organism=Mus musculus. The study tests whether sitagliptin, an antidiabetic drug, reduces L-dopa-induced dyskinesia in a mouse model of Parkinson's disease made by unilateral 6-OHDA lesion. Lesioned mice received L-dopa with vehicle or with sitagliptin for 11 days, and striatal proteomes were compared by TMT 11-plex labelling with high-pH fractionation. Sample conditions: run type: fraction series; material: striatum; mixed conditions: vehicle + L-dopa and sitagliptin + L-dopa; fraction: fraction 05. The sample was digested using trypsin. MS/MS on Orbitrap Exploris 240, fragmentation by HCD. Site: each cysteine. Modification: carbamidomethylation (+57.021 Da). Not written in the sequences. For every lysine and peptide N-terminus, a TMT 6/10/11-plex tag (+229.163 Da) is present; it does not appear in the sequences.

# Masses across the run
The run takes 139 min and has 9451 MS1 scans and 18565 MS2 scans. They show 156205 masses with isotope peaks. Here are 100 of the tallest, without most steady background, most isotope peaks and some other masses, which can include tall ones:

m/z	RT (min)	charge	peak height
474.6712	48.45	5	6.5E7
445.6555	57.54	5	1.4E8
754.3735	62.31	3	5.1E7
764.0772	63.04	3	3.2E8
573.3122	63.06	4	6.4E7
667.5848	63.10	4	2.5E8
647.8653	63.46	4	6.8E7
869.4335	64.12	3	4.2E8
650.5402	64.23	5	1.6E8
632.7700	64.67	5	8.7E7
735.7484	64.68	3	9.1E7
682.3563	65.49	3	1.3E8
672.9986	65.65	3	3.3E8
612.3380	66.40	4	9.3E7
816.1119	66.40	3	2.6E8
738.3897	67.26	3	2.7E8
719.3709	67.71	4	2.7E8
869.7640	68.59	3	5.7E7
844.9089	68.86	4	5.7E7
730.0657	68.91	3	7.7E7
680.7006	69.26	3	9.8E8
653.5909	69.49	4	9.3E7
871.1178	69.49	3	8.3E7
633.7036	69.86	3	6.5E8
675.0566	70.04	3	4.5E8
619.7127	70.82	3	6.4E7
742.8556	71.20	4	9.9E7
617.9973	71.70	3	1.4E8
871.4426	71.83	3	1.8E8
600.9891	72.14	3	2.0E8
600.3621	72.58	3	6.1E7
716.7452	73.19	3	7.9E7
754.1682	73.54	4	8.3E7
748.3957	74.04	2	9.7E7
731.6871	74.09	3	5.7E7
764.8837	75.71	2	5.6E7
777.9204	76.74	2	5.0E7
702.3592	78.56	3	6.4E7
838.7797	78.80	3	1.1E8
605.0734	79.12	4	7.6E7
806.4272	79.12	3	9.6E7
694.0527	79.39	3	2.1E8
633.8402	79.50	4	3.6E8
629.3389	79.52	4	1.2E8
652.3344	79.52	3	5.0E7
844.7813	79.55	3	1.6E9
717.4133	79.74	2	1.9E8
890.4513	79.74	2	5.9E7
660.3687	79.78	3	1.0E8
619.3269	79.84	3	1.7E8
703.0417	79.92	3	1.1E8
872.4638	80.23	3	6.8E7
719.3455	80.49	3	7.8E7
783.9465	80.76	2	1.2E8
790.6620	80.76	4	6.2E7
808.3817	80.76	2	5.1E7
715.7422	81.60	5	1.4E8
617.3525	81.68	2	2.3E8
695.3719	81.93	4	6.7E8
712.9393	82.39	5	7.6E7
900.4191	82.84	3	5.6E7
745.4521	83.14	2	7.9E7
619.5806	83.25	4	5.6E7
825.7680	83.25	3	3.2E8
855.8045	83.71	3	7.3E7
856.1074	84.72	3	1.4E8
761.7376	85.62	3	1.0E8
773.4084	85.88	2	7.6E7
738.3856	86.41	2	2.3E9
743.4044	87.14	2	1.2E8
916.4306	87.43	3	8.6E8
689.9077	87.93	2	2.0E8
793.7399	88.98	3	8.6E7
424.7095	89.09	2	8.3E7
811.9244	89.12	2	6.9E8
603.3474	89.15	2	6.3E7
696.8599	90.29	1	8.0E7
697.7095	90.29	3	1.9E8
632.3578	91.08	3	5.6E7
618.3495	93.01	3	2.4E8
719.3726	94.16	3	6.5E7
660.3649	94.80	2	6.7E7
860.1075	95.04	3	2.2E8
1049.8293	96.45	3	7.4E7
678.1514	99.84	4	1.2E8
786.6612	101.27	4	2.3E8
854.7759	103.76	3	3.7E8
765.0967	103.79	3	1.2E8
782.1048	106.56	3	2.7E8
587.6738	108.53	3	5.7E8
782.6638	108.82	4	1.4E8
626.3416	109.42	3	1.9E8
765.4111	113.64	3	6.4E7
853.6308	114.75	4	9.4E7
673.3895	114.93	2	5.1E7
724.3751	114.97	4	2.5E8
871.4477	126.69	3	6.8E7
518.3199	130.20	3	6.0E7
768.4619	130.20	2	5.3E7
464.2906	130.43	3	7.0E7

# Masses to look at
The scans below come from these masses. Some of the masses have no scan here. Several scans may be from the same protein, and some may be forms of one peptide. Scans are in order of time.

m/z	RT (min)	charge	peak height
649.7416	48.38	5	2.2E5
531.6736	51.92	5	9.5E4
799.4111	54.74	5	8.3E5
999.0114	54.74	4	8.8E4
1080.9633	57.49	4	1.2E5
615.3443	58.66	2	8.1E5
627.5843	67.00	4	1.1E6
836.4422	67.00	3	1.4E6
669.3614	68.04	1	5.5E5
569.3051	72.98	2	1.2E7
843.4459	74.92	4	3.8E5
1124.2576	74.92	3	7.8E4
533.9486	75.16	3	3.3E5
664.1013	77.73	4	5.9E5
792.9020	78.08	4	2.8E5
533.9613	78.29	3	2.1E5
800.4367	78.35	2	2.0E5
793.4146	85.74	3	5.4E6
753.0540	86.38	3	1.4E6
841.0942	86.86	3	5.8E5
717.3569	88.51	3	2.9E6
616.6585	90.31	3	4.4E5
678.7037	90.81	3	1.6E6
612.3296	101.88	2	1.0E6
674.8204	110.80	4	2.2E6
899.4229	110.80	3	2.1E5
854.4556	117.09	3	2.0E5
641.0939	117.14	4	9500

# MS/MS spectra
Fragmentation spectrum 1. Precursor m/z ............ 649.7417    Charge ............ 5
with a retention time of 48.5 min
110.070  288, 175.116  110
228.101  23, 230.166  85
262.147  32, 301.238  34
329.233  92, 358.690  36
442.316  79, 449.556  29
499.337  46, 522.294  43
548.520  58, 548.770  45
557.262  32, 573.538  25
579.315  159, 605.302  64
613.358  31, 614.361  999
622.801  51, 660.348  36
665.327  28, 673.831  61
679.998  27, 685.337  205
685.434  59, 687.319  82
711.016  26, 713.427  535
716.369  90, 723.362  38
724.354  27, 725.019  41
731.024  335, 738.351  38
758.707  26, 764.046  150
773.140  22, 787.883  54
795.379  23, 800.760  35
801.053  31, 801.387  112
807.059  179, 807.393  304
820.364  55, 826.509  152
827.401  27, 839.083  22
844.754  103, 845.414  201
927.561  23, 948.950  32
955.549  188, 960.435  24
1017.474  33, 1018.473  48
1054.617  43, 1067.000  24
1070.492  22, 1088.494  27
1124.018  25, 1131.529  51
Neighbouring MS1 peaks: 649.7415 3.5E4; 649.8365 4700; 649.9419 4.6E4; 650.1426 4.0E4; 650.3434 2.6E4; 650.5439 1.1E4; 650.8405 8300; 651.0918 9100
Match: VLGDVIEVHGKHEERQDEHGFISR - high
Fragment ions: 175.116 y1, 262.147 y2, 522.294 y4, 579.315 y5, 716.369 y6, 358.690 y6++, 845.414 y7, 960.435 y8, 1088.494 y9, 622.801 y10++, 687.319 y11++, 820.364 y13++, 685.337 y15+++, 731.024 y16+++, 764.046 y17+++, 807.059 y18+++, 844.754 y19+++, 329.233 b1, 442.316 b2, 499.337 b3, 614.361 b4, 713.427 b5, 826.509 b6, 955.549 b7, 1054.617 b8, 800.760 b17+++, 827.401 y7-H2O, 1070.492 y9-H2O, 301.238 a1, 685.434 a5, 927.561 a7, 110.070 H immonium, 230.166 intact tag, 807.393 y18+++ 13C

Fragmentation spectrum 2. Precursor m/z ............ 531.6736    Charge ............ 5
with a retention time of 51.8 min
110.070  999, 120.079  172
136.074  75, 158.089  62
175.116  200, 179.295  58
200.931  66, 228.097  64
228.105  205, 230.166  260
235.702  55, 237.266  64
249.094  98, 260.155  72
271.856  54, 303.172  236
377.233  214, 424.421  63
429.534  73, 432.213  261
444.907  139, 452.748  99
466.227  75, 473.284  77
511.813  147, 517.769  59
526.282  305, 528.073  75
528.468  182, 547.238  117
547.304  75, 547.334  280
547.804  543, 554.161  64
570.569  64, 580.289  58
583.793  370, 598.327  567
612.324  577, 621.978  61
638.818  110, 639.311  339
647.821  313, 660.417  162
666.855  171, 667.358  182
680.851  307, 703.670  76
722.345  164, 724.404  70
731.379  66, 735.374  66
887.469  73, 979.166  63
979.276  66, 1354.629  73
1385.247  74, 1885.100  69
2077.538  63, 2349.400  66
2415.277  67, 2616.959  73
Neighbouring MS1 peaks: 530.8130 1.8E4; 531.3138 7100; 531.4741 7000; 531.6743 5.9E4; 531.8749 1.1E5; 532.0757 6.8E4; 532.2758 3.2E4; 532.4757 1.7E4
Match: FLGLYRDEHQDFKDEQR - high
Fragment ions: 175.116 y1, 303.172 y2, 432.213 y3, 547.238 y4, 452.748 y5++, 526.282 y6++, 583.793 y7++, 647.821 y8++, 722.345 y15+++, 377.233 b1, 547.334 b3, 660.417 b4, 547.804 b7++, 612.324 b8++, 680.851 b9++, 158.089 y1-NH3, 887.469 y5-NH3, 517.769 y6-NH3++, 638.818 y8-H2O++, 639.311 y8-NH3++, 528.073 prec-H2O^5, 473.284 int(KD), 735.374 int(DFKD), 110.070 H immonium, 120.079 F immonium, 136.074 Y immonium, 230.166 intact tag

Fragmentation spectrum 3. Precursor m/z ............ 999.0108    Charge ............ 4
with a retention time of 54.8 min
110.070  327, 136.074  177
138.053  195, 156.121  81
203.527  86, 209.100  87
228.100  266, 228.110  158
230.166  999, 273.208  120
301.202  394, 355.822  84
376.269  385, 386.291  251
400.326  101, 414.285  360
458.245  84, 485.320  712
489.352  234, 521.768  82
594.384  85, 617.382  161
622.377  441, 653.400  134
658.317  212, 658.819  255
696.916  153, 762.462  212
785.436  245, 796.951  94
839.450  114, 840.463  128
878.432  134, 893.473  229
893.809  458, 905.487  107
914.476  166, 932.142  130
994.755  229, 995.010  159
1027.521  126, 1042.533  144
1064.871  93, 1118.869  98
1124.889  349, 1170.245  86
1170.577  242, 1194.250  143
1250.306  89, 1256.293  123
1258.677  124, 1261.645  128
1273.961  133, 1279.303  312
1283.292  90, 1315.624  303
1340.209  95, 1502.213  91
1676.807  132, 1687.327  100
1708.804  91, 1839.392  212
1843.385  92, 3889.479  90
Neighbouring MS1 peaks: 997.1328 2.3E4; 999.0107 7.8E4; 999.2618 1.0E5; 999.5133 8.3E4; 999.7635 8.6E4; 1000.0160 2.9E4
Match: AIAHYEQSADYYKGEESNSSANKCLLK - high
Fragment ions: 376.269 y1, 489.352 y2, 762.462 y4, 617.382 y6++, 796.951 y10++, 840.463 y11++, 893.473 y17+++, 1170.245 y24+++, 301.202 b1, 414.285 b2, 485.320 b3, 622.377 b4, 785.436 b5, 914.476 b6, 1042.533 b7, 521.768 b7++, 1315.624 b10, 658.317 b10++, 273.208 a1, 386.291 a2, 594.384 a4, 994.755 prec-NH3++++, 209.100 int(AH), 110.070 H immonium, 136.074 Y immonium, 230.166 intact tag, 658.819 b10++ 13C, 893.809 y17+++ 13C, 995.010 prec-NH3++++ 13C, 1170.577 y24+++ 13C

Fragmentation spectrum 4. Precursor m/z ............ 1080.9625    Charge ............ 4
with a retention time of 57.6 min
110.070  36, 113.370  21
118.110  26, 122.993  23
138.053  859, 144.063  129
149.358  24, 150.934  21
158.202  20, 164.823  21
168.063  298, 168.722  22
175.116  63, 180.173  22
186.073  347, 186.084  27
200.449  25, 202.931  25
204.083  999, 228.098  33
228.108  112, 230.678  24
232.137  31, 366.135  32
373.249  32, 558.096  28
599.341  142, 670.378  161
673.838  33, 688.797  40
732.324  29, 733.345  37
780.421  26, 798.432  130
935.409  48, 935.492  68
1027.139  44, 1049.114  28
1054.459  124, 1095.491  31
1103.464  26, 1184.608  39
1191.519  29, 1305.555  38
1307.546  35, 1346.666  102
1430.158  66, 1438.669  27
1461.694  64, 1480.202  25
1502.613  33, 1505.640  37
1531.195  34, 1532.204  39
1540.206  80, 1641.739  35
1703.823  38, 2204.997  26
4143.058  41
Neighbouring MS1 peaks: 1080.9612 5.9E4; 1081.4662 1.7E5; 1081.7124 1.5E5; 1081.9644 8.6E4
Match: ANDSDQGANAEIDYTFHQAPEVVR plus an N-glycan near 1444 Da; its composition is open - fairly high
Fragment ions: 175.116 y1, 373.249 y3, 599.341 y5, 670.378 y6, 798.432 y7, 935.492 y8, 1346.666 y11, 673.838 y11++, 1461.694 y12, 1703.823 y14, 732.324 b5, 780.421 y7-H2O, 138.053 ox HexNAc fragment, 144.063 ox HexNAc fragment, 168.063 ox HexNAc-2H2O, 186.073 ox HexNAc-H2O, 204.083 ox HexNAc, 366.135 ox HexHexNAc, 1027.139 Y1+++, 1438.669 Y0++, 1540.206 Y1++, 1641.739 Y2++, 186.084 int(QG), 110.070 H immonium

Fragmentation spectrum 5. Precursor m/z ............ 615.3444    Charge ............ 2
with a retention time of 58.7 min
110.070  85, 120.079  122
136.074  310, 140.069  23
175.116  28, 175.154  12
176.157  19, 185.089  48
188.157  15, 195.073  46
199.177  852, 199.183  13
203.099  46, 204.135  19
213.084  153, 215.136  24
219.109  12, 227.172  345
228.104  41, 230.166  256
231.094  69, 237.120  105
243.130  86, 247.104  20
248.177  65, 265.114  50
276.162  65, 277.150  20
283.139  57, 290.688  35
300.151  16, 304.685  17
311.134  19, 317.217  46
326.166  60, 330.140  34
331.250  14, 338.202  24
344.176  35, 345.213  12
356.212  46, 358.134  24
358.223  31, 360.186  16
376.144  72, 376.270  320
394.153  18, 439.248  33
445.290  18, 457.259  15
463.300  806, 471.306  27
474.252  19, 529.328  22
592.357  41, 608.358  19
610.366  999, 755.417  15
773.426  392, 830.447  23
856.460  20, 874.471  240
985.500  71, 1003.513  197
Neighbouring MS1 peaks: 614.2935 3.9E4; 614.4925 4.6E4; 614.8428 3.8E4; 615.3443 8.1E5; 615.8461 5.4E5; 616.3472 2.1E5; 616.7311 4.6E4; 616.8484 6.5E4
Match: no confident match

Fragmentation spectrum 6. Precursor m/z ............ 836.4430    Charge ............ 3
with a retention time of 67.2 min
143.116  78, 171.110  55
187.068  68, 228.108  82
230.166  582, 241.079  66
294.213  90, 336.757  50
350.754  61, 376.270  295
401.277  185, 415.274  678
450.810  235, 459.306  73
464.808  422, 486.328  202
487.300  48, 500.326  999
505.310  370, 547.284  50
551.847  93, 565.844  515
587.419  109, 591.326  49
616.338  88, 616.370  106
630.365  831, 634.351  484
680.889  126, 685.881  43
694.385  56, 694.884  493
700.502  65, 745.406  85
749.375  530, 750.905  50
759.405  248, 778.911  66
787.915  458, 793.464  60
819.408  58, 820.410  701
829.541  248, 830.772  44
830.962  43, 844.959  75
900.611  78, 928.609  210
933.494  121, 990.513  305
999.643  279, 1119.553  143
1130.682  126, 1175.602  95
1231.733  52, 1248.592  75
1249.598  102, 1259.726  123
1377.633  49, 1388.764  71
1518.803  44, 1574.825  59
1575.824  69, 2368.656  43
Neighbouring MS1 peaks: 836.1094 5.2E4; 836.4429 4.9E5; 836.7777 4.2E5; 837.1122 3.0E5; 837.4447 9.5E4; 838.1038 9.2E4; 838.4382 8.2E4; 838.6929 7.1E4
Match: KLEVAMEEEGLADEEK - high
Fragment ions: 376.270 y1, 505.310 y2, 634.351 y3, 749.375 y4, 820.410 y5, 933.494 y6, 990.513 y7, 1119.553 y8, 1248.592 y9, 1377.633 y10, 587.419 b1, 294.213 b1++, 700.502 b2, 350.754 b2++, 829.541 b3, 415.274 b3++, 928.609 b4, 464.808 b4++, 999.643 b5, 500.326 b5++, 1130.682 b6, 565.844 b6++, 1259.726 b7, 630.365 b7++, 1388.764 b8, 694.884 b8++, 759.405 b9++, 1574.825 b10, 787.915 b10++, 487.300 y2-H2O, 616.338 y3-H2O, 685.881 b8-H2O++, 778.911 b10-H2O++, 900.611 a4, 1231.733 a7, 830.772 prec-NH3+++, 143.116 int(VA-CO), 171.110 int(VA), 187.068 int(EG), 230.166 intact tag, 1249.598 y9 13C, 1575.824 b10 13C

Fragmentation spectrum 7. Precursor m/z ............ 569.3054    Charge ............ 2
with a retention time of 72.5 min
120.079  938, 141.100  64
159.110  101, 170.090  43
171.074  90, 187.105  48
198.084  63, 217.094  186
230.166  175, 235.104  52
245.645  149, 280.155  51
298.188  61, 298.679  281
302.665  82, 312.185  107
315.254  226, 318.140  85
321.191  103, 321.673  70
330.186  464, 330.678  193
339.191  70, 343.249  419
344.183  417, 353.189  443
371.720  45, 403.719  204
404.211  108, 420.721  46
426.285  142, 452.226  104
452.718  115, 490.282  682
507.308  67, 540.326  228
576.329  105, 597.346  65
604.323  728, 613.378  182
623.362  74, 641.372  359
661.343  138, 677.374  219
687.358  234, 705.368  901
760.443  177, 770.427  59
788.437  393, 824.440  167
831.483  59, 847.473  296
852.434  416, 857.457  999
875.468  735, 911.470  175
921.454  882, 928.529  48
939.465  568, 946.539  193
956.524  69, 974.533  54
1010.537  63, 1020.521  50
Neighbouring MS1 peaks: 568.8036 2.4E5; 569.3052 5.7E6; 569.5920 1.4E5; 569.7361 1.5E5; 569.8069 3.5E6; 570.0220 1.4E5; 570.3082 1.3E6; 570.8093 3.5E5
Match: not identified

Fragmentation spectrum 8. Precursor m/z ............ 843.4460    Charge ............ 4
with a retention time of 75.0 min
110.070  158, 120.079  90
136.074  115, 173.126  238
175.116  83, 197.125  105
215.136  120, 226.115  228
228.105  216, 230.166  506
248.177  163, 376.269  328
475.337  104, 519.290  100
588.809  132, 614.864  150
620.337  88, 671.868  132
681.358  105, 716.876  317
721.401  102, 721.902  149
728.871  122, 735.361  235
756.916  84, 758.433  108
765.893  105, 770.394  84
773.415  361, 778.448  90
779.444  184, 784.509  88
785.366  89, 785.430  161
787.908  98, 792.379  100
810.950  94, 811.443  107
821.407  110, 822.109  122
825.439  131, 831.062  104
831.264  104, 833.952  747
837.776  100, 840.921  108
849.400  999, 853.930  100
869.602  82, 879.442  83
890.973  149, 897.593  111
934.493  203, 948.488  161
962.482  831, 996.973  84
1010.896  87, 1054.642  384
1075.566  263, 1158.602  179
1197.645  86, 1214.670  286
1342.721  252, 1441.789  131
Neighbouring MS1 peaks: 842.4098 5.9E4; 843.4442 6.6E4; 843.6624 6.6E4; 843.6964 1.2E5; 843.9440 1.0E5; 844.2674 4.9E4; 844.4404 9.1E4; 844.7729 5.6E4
Match: TSTTN[+0.9840]GGILTVSIDNPGAVQCPVTQKPR - high
Fragment ions: 175.116 y1, 1054.642 y7, 1214.670 y8, 1342.721 y9, 671.868 y9++, 1441.789 y10, 721.401 y10++, 756.916 y11++, 785.430 y12++, 833.952 y13++, 890.973 y14++, 948.488 y15++, 519.290 b3, 620.337 b4, 735.361 b5, 792.379 b6, 849.400 b7, 962.482 b8, 1075.566 b9, 1197.645 y8-NH3, 825.439 y13-NH3++, 1158.602 b10-H2O, 821.407 a7, 934.493 a8, 197.125 int(PV), 215.136 int(LT), 226.115 int(PGA), 230.166 intact tag, 721.902 y10++ 13C

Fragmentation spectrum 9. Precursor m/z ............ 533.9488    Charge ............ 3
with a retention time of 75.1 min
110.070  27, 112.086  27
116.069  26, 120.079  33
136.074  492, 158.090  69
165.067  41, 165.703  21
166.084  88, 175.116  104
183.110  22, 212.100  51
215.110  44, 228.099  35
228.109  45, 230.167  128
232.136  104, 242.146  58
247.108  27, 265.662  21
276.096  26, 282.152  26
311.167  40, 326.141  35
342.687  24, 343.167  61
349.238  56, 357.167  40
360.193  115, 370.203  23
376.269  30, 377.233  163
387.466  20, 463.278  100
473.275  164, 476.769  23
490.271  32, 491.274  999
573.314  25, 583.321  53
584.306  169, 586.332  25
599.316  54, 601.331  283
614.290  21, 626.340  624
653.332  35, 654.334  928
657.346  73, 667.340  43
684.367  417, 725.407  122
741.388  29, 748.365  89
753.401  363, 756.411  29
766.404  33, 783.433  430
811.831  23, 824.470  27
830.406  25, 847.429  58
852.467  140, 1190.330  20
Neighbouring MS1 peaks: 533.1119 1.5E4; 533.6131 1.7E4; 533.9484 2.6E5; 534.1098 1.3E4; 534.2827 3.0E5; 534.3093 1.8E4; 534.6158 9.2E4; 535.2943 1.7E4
Match: FNYVVM[+15.9949]QLQGR - high
Fragment ions: 175.116 y1, 232.136 y2, 360.193 y3, 473.275 y4, 601.331 y5, 748.365 y6, 847.429 y7, 377.233 b1, 491.274 b2, 654.334 b3, 753.401 b4, 852.467 b5, 158.090 y1-NH3, 215.110 y2-NH3, 343.167 y3-NH3, 584.306 y5-NH3, 684.367 y6-CH4SO, 783.433 y7-CH4SO, 830.406 y7-NH3, 349.238 a1, 463.278 a2, 626.340 a3, 725.407 a4, 824.470 a5, 242.146 int(QL), 247.108 int(VM[+15.9949]), 276.096 int(M[+15.9949]Q), 370.203 int(QLQ), 112.086 R-NH3 immonium, 120.079 F immonium, 136.074 Y immonium, 230.167 intact tag

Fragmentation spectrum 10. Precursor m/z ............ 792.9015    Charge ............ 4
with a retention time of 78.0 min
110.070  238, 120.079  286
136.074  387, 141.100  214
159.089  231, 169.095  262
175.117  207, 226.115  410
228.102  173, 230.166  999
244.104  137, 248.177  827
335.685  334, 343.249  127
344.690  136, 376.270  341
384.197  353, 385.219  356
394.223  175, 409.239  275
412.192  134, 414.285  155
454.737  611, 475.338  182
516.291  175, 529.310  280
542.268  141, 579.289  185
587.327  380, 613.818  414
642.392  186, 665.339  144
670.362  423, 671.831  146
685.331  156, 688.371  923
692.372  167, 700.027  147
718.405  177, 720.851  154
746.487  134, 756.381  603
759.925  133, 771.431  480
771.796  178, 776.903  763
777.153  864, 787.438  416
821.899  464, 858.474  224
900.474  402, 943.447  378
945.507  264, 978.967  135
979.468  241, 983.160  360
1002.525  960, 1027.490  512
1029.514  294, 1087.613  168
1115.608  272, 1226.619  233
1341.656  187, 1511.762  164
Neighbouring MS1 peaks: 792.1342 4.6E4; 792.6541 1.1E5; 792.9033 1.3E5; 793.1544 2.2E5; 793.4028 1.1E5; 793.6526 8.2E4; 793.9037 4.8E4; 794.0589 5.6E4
Match: LALEKYEEM[+15.9949]FPAFTDSRECK as its M+1 isotope - low
Fragment ions: 376.270 y1, 665.339 y3, 454.737 y5++, 343.249 b1, 414.285 b2, 120.079 F immonium, 136.074 Y immonium, 230.166 intact tag

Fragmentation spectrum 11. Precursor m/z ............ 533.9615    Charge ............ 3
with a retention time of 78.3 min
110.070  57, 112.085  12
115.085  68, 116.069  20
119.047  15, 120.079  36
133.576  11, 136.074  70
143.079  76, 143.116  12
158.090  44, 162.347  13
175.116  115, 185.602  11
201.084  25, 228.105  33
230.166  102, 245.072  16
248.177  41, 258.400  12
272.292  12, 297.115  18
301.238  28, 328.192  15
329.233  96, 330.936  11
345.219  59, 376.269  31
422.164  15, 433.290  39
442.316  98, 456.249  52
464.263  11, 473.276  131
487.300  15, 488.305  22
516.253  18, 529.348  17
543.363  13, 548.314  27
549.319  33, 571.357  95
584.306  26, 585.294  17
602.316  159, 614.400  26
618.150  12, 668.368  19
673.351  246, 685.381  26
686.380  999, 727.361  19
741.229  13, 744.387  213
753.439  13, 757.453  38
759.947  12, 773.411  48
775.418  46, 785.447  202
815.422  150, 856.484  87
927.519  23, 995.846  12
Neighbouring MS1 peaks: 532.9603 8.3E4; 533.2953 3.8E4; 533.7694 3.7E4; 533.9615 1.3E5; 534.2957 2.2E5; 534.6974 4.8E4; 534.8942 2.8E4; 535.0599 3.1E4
Match: VLEDVAAAEQGLR - high
Fragment ions: 175.116 y1, 345.219 y3, 473.276 y4, 602.316 y5, 673.351 y6, 744.387 y7, 815.422 y8, 329.233 b1, 442.316 b2, 571.357 b3, 686.380 b4, 785.447 b5, 856.484 b6, 927.519 b7, 158.090 y1-NH3, 328.192 y3-NH3, 456.249 y4-NH3, 584.306 y5-H2O, 585.294 y5-NH3, 727.361 y7-NH3, 668.368 b4-H2O, 301.238 a1, 543.363 a3, 757.453 a5, 115.085 int(AA-CO), 143.079 int(AA), 201.084 int(AE), 245.072 int(ED), 112.085 R-NH3 immonium, 230.166 intact tag

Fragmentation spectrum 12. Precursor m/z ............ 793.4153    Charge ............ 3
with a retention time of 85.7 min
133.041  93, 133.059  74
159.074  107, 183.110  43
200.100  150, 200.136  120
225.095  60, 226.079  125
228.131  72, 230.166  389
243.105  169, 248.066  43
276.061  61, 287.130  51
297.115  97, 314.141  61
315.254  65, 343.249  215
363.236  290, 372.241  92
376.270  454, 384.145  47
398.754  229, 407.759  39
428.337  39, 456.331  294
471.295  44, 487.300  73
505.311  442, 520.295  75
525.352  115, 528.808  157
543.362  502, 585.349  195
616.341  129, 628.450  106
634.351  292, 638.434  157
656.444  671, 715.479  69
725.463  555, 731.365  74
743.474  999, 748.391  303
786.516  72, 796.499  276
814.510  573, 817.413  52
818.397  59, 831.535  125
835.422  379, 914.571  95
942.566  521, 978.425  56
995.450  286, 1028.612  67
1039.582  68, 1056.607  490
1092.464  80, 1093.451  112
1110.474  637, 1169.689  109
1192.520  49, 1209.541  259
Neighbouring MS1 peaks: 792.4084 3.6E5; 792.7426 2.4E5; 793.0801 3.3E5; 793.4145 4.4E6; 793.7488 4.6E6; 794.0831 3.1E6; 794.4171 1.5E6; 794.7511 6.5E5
Match: LISLSAQNLVDCSNEEK - high
Fragment ions: 376.270 y1, 505.311 y2, 634.351 y3, 748.391 y4, 835.422 y5, 995.450 y6, 1110.474 y7, 1209.541 y8, 343.249 b1, 456.331 b2, 543.362 b3, 656.444 b4, 743.474 b5, 814.510 b6, 942.566 b7, 1056.607 b8, 1169.689 b9, 487.300 y2-H2O, 616.341 y3-H2O, 731.365 y4-NH3, 817.413 y5-H2O, 978.425 y6-NH3, 1092.464 y7-H2O, 1093.451 y7-NH3, 1192.520 y8-NH3, 525.352 b3-H2O, 638.434 b4-H2O, 725.463 b5-H2O, 796.499 b6-H2O, 1039.582 b8-NH3, 315.254 a1, 428.337 a2, 628.450 a4, 715.479 a5, 786.516 a6, 914.571 a7, 1028.612 a8, 159.074 int(SA), 200.100 int(AQ), 200.136 int(NL-CO), 228.131 int(NL), 243.105 int(QN), 248.066 int(CS), 276.061 int(DC), 287.130 int(SAQ), 314.141 int(AQN), 133.041 C(cam) immonium, 230.166 intact tag

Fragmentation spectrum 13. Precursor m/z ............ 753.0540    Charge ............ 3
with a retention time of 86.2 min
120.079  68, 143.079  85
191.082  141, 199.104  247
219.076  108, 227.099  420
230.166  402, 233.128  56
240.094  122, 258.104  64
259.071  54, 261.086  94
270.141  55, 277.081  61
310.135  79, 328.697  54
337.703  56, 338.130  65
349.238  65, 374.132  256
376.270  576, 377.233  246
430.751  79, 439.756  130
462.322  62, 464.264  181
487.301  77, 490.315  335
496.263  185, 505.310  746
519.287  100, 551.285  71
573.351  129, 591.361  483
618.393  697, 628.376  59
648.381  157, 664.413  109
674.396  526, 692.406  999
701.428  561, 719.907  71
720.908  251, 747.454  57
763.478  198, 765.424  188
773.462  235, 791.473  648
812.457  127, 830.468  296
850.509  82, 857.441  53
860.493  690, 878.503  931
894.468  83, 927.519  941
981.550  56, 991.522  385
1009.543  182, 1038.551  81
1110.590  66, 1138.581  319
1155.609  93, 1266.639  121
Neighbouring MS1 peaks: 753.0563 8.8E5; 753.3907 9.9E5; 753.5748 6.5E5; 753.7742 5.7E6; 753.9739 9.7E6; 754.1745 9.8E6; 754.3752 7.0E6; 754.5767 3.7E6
Match: FLTTVSMEQPEM[+15.9949]LEK - high
Fragment ions: 376.270 y1, 505.310 y2, 618.393 y3, 765.424 y4, 894.468 y5, 991.522 y6, 496.263 y6++, 377.233 b1, 490.315 b2, 591.361 b3, 692.406 b4, 791.473 b5, 878.503 b6, 1009.543 b7, 1138.581 b8, 1266.639 b9, 487.301 y2-H2O, 701.428 y4-CH4SO, 830.468 y5-CH4SO, 927.519 y6-CH4SO, 464.264 y6-CH4SO++, 551.285 y7-H2O++, 573.351 b3-H2O, 674.396 b4-H2O, 773.462 b5-H2O, 860.493 b6-H2O, 349.238 a1, 462.322 a2, 664.413 a4, 763.478 a5, 850.509 a6, 981.550 a7, 1110.590 a8, 191.082 int(SM-CO), 199.104 int(PE-CO), 219.076 int(SM), 227.099 int(PE), 240.094 int(EQ-H2O), 258.104 int(EQ), 259.071 int(EM[+15.9949]-H2O), 261.086 int(ME), 277.081 int(EM[+15.9949]), 374.132 int(PEM[+15.9949]), 120.079 F immonium, 230.166 intact tag

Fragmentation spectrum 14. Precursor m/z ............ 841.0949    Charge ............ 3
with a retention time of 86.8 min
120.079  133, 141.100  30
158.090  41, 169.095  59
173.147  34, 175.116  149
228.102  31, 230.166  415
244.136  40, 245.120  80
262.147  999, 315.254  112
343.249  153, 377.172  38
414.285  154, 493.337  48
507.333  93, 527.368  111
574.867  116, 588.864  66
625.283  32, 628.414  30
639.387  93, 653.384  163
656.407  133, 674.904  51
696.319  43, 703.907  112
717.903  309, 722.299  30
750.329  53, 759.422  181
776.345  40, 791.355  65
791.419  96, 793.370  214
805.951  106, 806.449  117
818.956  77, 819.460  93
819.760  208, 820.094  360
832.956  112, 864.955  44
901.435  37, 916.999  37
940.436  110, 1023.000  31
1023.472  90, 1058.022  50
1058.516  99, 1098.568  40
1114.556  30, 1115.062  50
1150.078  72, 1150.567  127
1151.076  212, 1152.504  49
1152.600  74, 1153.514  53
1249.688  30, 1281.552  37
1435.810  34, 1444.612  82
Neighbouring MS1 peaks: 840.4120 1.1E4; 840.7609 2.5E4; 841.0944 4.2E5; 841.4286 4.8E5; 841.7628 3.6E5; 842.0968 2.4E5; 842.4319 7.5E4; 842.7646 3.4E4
Match: LALEKYEEM[+15.9949]FPAFTDSR - high
Fragment ions: 175.116 y1, 262.147 y2, 377.172 y3, 625.283 y5, 696.319 y6, 793.370 y7, 940.436 y8, 343.249 b1, 414.285 b2, 527.368 b3, 656.407 b4, 507.333 b5++, 588.864 b6++, 653.384 b7++, 717.903 b8++, 791.419 b9++, 864.955 b10++, 158.090 y1-NH3, 244.136 y2-H2O, 245.120 y2-NH3, 776.345 y7-NH3, 1023.472 y9-CH4SO, 1281.552 y11-CH4SO, 1444.612 y12-CH4SO, 315.254 a1, 628.414 a4, 819.760 prec-CH4SO+++, 141.100 int(PA-CO), 169.095 int(PA), 120.079 F immonium, 230.166 intact tag, 820.094 prec-CH4SO+++ 13C

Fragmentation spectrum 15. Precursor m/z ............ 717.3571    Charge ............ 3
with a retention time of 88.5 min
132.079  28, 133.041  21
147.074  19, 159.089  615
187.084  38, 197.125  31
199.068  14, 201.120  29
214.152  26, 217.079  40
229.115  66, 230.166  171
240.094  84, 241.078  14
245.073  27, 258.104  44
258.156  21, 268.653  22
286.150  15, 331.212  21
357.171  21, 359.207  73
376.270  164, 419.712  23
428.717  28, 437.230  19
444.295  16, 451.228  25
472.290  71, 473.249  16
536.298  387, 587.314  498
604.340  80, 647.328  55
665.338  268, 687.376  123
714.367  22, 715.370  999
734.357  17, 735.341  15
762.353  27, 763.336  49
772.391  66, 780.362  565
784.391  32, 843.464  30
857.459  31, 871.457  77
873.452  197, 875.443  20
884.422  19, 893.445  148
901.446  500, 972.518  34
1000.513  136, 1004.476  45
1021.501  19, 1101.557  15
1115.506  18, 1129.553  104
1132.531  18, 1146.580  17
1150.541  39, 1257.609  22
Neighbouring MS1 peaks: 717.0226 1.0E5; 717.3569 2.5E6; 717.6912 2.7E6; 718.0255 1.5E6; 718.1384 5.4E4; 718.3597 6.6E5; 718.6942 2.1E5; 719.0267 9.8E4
Match: ELDQWVEQLN[+0.9840]ECK - high
Fragment ions: 376.270 y1, 536.298 y2, 268.653 y2++, 665.338 y3, 780.362 y4, 893.445 y5, 1021.501 y6, 1150.541 y7, 359.207 b1, 472.290 b2, 587.314 b3, 715.370 b4, 901.446 b5, 1000.513 b6, 1129.553 b7, 1257.609 b8, 647.328 y3-H2O, 762.353 y4-H2O, 763.336 y4-NH3, 1004.476 y6-NH3, 1132.531 y7-H2O, 884.422 b5-NH3, 331.212 a1, 444.295 a2, 687.376 a4, 873.452 a5, 972.518 a6, 1101.557 a7, 201.120 int(LD-CO), 217.079 int(N[+0.9840]E-CO), 229.115 int(LD), 240.094 int(EQ-H2O), 245.073 int(N[+0.9840]E), 258.104 int(EQ), 258.156 int(WV-CO), 286.150 int(WV), 357.171 int(LDQ), 133.041 C(cam) immonium, 159.089 W immonium, 230.166 intact tag

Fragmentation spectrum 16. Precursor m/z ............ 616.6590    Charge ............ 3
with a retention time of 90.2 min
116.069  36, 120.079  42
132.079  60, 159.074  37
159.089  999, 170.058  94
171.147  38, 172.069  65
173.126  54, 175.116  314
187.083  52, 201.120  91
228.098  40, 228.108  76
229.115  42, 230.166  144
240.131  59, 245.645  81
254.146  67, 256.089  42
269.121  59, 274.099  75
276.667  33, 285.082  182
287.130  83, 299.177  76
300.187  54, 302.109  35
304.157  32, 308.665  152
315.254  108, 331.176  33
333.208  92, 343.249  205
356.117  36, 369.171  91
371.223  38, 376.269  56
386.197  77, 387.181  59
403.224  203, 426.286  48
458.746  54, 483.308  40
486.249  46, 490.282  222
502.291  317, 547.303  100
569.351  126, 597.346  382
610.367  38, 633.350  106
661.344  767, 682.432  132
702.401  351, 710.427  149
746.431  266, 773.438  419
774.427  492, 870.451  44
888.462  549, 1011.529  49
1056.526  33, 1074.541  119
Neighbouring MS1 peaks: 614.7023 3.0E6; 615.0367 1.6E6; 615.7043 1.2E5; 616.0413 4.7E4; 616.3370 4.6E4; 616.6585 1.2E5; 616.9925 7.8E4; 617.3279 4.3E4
Match: IM[+15.9949]GNIWDASLVVER - high
Fragment ions: 175.116 y1, 304.157 y2, 403.224 y3, 502.291 y4, 702.401 y6, 773.438 y7, 888.462 y8, 1074.541 y9, 343.249 b1, 490.282 b2, 547.303 b3, 661.344 b4, 774.427 b5, 287.130 y2-NH3, 386.197 y3-NH3, 870.451 y8-H2O, 1056.526 y9-H2O, 426.286 b2-CH4SO, 483.308 b3-CH4SO, 597.346 b4-CH4SO, 710.427 b5-CH4SO, 1011.529 b7-CH4SO, 315.254 a1, 633.350 a4, 746.431 a5, 159.074 int(AS), 172.069 int(GN), 173.126 int(SL-CO), 201.120 int(SL), 229.115 int(VE), 256.089 int(DAS-H2O), 274.099 int(DAS), 300.187 int(SLV), 302.109 int(WD), 371.223 int(ASLV), 387.181 int(DASL), 159.089 W immonium, 230.166 intact tag

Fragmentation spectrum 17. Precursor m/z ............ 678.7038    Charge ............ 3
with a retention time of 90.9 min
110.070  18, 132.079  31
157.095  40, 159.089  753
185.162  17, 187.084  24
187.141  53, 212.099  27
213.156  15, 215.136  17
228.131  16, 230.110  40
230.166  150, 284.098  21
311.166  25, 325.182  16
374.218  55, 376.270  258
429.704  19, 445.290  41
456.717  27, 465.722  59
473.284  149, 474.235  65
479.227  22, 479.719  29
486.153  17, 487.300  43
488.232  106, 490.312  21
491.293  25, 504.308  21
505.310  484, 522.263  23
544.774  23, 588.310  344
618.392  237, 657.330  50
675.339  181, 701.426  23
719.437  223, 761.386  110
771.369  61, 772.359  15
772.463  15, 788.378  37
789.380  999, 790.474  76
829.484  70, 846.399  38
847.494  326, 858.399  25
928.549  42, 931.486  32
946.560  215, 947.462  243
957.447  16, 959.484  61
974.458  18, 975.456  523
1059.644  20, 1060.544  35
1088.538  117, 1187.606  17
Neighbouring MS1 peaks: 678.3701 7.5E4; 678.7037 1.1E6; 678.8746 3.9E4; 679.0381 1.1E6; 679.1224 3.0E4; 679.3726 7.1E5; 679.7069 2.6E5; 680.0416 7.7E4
Match: GSVN[+0.9840]SNWIVGATLEK - high
Fragment ions: 376.270 y1, 505.310 y2, 618.392 y3, 719.437 y4, 790.474 y5, 847.494 y6, 946.560 y7, 1059.644 y8, 374.218 b2, 473.284 b3, 588.310 b4, 675.339 b5, 789.380 b6, 975.456 b7, 1088.538 b8, 1187.606 b9, 487.300 y2-H2O, 701.426 y4-H2O, 772.463 y5-H2O, 829.484 y6-H2O, 928.549 y7-H2O, 657.330 b5-H2O, 771.369 b6-H2O, 772.359 b6-NH3, 957.447 b7-H2O, 445.290 a3, 761.386 a6, 947.462 a7, 1060.544 a8, 157.095 int(VG), 185.162 int(IV-CO), 187.141 int(TL-CO), 212.099 int(GAT-H2O), 213.156 int(IV), 215.136 int(TL), 228.131 int(VGA), 230.110 int(GAT), 159.089 W immonium, 230.166 intact tag

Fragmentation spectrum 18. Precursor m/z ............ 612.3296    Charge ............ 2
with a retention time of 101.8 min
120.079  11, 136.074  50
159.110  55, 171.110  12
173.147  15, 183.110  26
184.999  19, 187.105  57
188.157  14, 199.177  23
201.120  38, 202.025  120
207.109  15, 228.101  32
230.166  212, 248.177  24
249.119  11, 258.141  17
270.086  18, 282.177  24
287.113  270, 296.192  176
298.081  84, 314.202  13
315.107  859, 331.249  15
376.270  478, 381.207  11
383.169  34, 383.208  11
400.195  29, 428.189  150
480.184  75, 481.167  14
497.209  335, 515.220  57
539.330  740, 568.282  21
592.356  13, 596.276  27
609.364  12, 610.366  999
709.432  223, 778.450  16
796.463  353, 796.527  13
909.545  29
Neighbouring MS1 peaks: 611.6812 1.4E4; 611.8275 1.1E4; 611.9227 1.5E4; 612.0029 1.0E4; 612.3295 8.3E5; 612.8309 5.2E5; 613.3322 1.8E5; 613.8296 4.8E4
Match: unidentified

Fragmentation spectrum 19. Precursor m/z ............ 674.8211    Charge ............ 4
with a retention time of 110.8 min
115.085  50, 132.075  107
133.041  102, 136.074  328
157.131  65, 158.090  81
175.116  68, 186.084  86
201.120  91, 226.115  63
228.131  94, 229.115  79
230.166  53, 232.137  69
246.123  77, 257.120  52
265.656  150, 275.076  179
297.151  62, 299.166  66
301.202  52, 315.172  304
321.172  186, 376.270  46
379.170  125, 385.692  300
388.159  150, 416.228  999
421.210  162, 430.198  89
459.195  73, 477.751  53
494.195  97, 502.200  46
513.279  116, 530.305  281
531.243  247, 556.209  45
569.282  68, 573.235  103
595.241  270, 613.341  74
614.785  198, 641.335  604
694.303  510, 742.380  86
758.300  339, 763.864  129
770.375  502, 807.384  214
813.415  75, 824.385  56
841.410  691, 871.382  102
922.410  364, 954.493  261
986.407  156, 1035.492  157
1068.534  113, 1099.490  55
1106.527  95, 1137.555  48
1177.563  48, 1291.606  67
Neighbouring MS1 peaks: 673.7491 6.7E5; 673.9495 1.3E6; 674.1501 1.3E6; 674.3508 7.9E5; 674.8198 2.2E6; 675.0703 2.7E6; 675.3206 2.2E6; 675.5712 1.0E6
Match: ADPQEAINCLNAAIDIYTDM[+15.9949]GR - high
Fragment ions: 175.116 y1, 232.137 y2, 379.170 y3, 494.195 y4, 595.241 y5, 758.300 y6, 871.382 y7, 986.407 y8, 1099.490 y9, 301.202 b1, 416.228 b2, 513.279 b3, 641.335 b4, 770.375 b5, 841.410 b6, 954.493 b7, 1068.534 b8, 158.090 y1-NH3, 315.172 y3-CH4SO, 430.198 y4-CH4SO, 531.243 y5-CH4SO, 694.303 y6-CH4SO, 807.384 y7-CH4SO, 922.410 y8-CH4SO, 1035.492 y9-CH4SO, 1106.527 y10-CH4SO, 1177.563 y11-CH4SO, 1291.606 y12-CH4SO, 824.385 b6-NH3, 613.341 a4, 742.380 a5, 813.415 a6, 186.084 int(NA), 201.120 int(ID-CO), 226.115 int(PQ), 228.131 int(IN), 229.115 int(ID), 257.120 int(NAA), 275.076 int(NC), 299.166 int(AIN), 388.159 int(INC), 459.195 int(AINC), 502.200 int(NCLN), 133.041 C(cam) immonium, 136.074 Y immonium, 230.166 intact tag

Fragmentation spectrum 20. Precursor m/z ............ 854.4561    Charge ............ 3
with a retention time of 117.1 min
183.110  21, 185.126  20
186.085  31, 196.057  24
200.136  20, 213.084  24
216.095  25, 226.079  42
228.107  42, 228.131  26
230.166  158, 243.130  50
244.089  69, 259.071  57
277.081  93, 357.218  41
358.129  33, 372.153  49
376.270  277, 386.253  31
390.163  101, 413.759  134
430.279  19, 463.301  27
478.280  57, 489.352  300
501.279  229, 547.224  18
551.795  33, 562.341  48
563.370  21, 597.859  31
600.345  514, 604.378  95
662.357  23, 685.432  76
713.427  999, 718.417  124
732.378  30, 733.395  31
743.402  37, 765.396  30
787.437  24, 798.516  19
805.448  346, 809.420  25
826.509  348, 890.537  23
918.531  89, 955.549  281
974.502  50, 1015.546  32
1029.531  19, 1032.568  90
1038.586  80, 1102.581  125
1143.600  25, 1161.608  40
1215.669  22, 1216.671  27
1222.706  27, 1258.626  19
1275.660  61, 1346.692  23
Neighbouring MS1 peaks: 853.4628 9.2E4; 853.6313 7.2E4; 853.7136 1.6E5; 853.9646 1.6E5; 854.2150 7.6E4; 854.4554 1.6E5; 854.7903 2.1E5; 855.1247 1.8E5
Match: GVDVIIEM[+15.9949]LANENLSNDLK - high
Fragment ions: 376.270 y1, 489.352 y2, 604.378 y3, 718.417 y4, 805.448 y5, 918.531 y6, 1032.568 y7, 1161.608 y8, 1275.660 y9, 1346.692 y10, 386.253 b2, 501.279 b3, 600.345 b4, 713.427 b5, 826.509 b6, 955.549 b7, 1102.581 b8, 1215.669 b9, 787.437 y5-H2O, 1015.546 y7-NH3, 1143.600 y8-H2O, 1258.626 y9-NH3, 1038.586 b8-CH4SO, 1222.706 b10-CH4SO, 685.432 a5, 798.516 a6, 185.126 int(LA), 186.085 int(AN), 200.136 int(NL-CO), 216.095 int(NE-CO), 226.079 int(NE-H2O), 228.131 int(NL), 243.130 int(IE), 244.089 int(NE), 259.071 int(EM[+15.9949]-H2O), 277.081 int(EM[+15.9949]), 358.129 int(NEN), 372.153 int(IEM[+15.9949]-H2O), 390.163 int(IEM[+15.9949]), 230.166 intact tag, 1216.671 b9 13C

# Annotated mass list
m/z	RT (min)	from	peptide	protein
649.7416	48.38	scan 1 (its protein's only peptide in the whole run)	VLGDVIEVHGKHEERQDEHGFISR	Cryab (rests on one peptide)
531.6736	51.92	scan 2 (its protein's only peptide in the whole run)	FLGLYRDEHQDFKDEQR	Mrps33 (rests on one peptide)
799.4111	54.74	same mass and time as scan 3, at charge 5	AIAHYEQSADYYKGEESNSSANKCLLK	Napb (or a close relative)
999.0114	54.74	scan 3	AIAHYEQSADYYKGEESNSSANKCLLK	Napb (or a close relative)
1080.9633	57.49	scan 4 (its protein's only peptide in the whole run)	ANDSDQGANAEIDYTFHQAPEVVR with an N-glycan of about 1444 Da, composition not settled	Pcdh1 (rests on one peptide)
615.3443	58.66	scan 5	unknown	-
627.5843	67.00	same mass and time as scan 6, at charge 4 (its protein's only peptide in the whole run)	KLEVAMEEEGLADEEK	Stk38l (rests on one peptide)
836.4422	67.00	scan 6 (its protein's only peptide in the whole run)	KLEVAMEEEGLADEEK	Stk38l (rests on one peptide)
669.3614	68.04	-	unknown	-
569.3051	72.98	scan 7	unknown	-
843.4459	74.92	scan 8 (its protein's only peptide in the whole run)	TSTTN[+0.9840]GGILTVSIDNPGAVQCPVTQKPR	Fyttd1 (rests on one peptide)
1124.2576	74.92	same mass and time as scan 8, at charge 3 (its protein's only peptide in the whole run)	TSTTN[+0.9840]GGILTVSIDNPGAVQCPVTQKPR	Fyttd1 (rests on one peptide)
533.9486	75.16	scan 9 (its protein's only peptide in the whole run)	FNYVVM[+15.9949]QLQGR	Ttbk1 (or a close relative) (rests on one peptide)
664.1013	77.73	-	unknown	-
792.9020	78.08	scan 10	LALEKYEEM[+15.9949]FPAFTDSRECK as its M+1 isotope (only a guess)	Napb, if the peptide is right
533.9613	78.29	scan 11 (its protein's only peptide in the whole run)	VLEDVAAAEQGLR	Dapk3 (rests on one peptide)
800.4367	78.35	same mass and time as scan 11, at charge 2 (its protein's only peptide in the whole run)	VLEDVAAAEQGLR	Dapk3 (rests on one peptide)
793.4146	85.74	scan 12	LISLSAQNLVDCSNEEK	Ctss
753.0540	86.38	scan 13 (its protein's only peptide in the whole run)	FLTTVSMEQPEM[+15.9949]LEK	Gstk1 (rests on one peptide)
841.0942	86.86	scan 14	LALEKYEEM[+15.9949]FPAFTDSR	Napb
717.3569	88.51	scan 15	ELDQWVEQLN[+0.9840]ECK	Ppp2cb
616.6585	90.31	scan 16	IM[+15.9949]GNIWDASLVVER	Nup155
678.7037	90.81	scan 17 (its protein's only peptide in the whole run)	GSVN[+0.9840]SNWIVGATLEK	Tomm40 (rests on one peptide)
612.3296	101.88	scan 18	unknown	-
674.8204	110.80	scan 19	ADPQEAINCLNAAIDIYTDM[+15.9949]GR	Napb
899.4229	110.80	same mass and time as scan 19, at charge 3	ADPQEAINCLNAAIDIYTDM[+15.9949]GR	Napb
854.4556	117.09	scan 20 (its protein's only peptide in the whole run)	GVDVIIEM[+15.9949]LANENLSNDLK	Cryz (rests on one peptide)
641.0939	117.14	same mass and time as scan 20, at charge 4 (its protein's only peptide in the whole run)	GVDVIIEM[+15.9949]LANENLSNDLK	Cryz (rests on one peptide)

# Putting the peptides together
- Scans 3, 14 and 19: 3 peptides of Beta-soluble NSF attachment protein (Napb, P28663). These scans cover residues 95-116, 141-167 and 223-239 of its 298 residues. 1 of the peptides could also come from a close relative. Scan 10 may belong here too.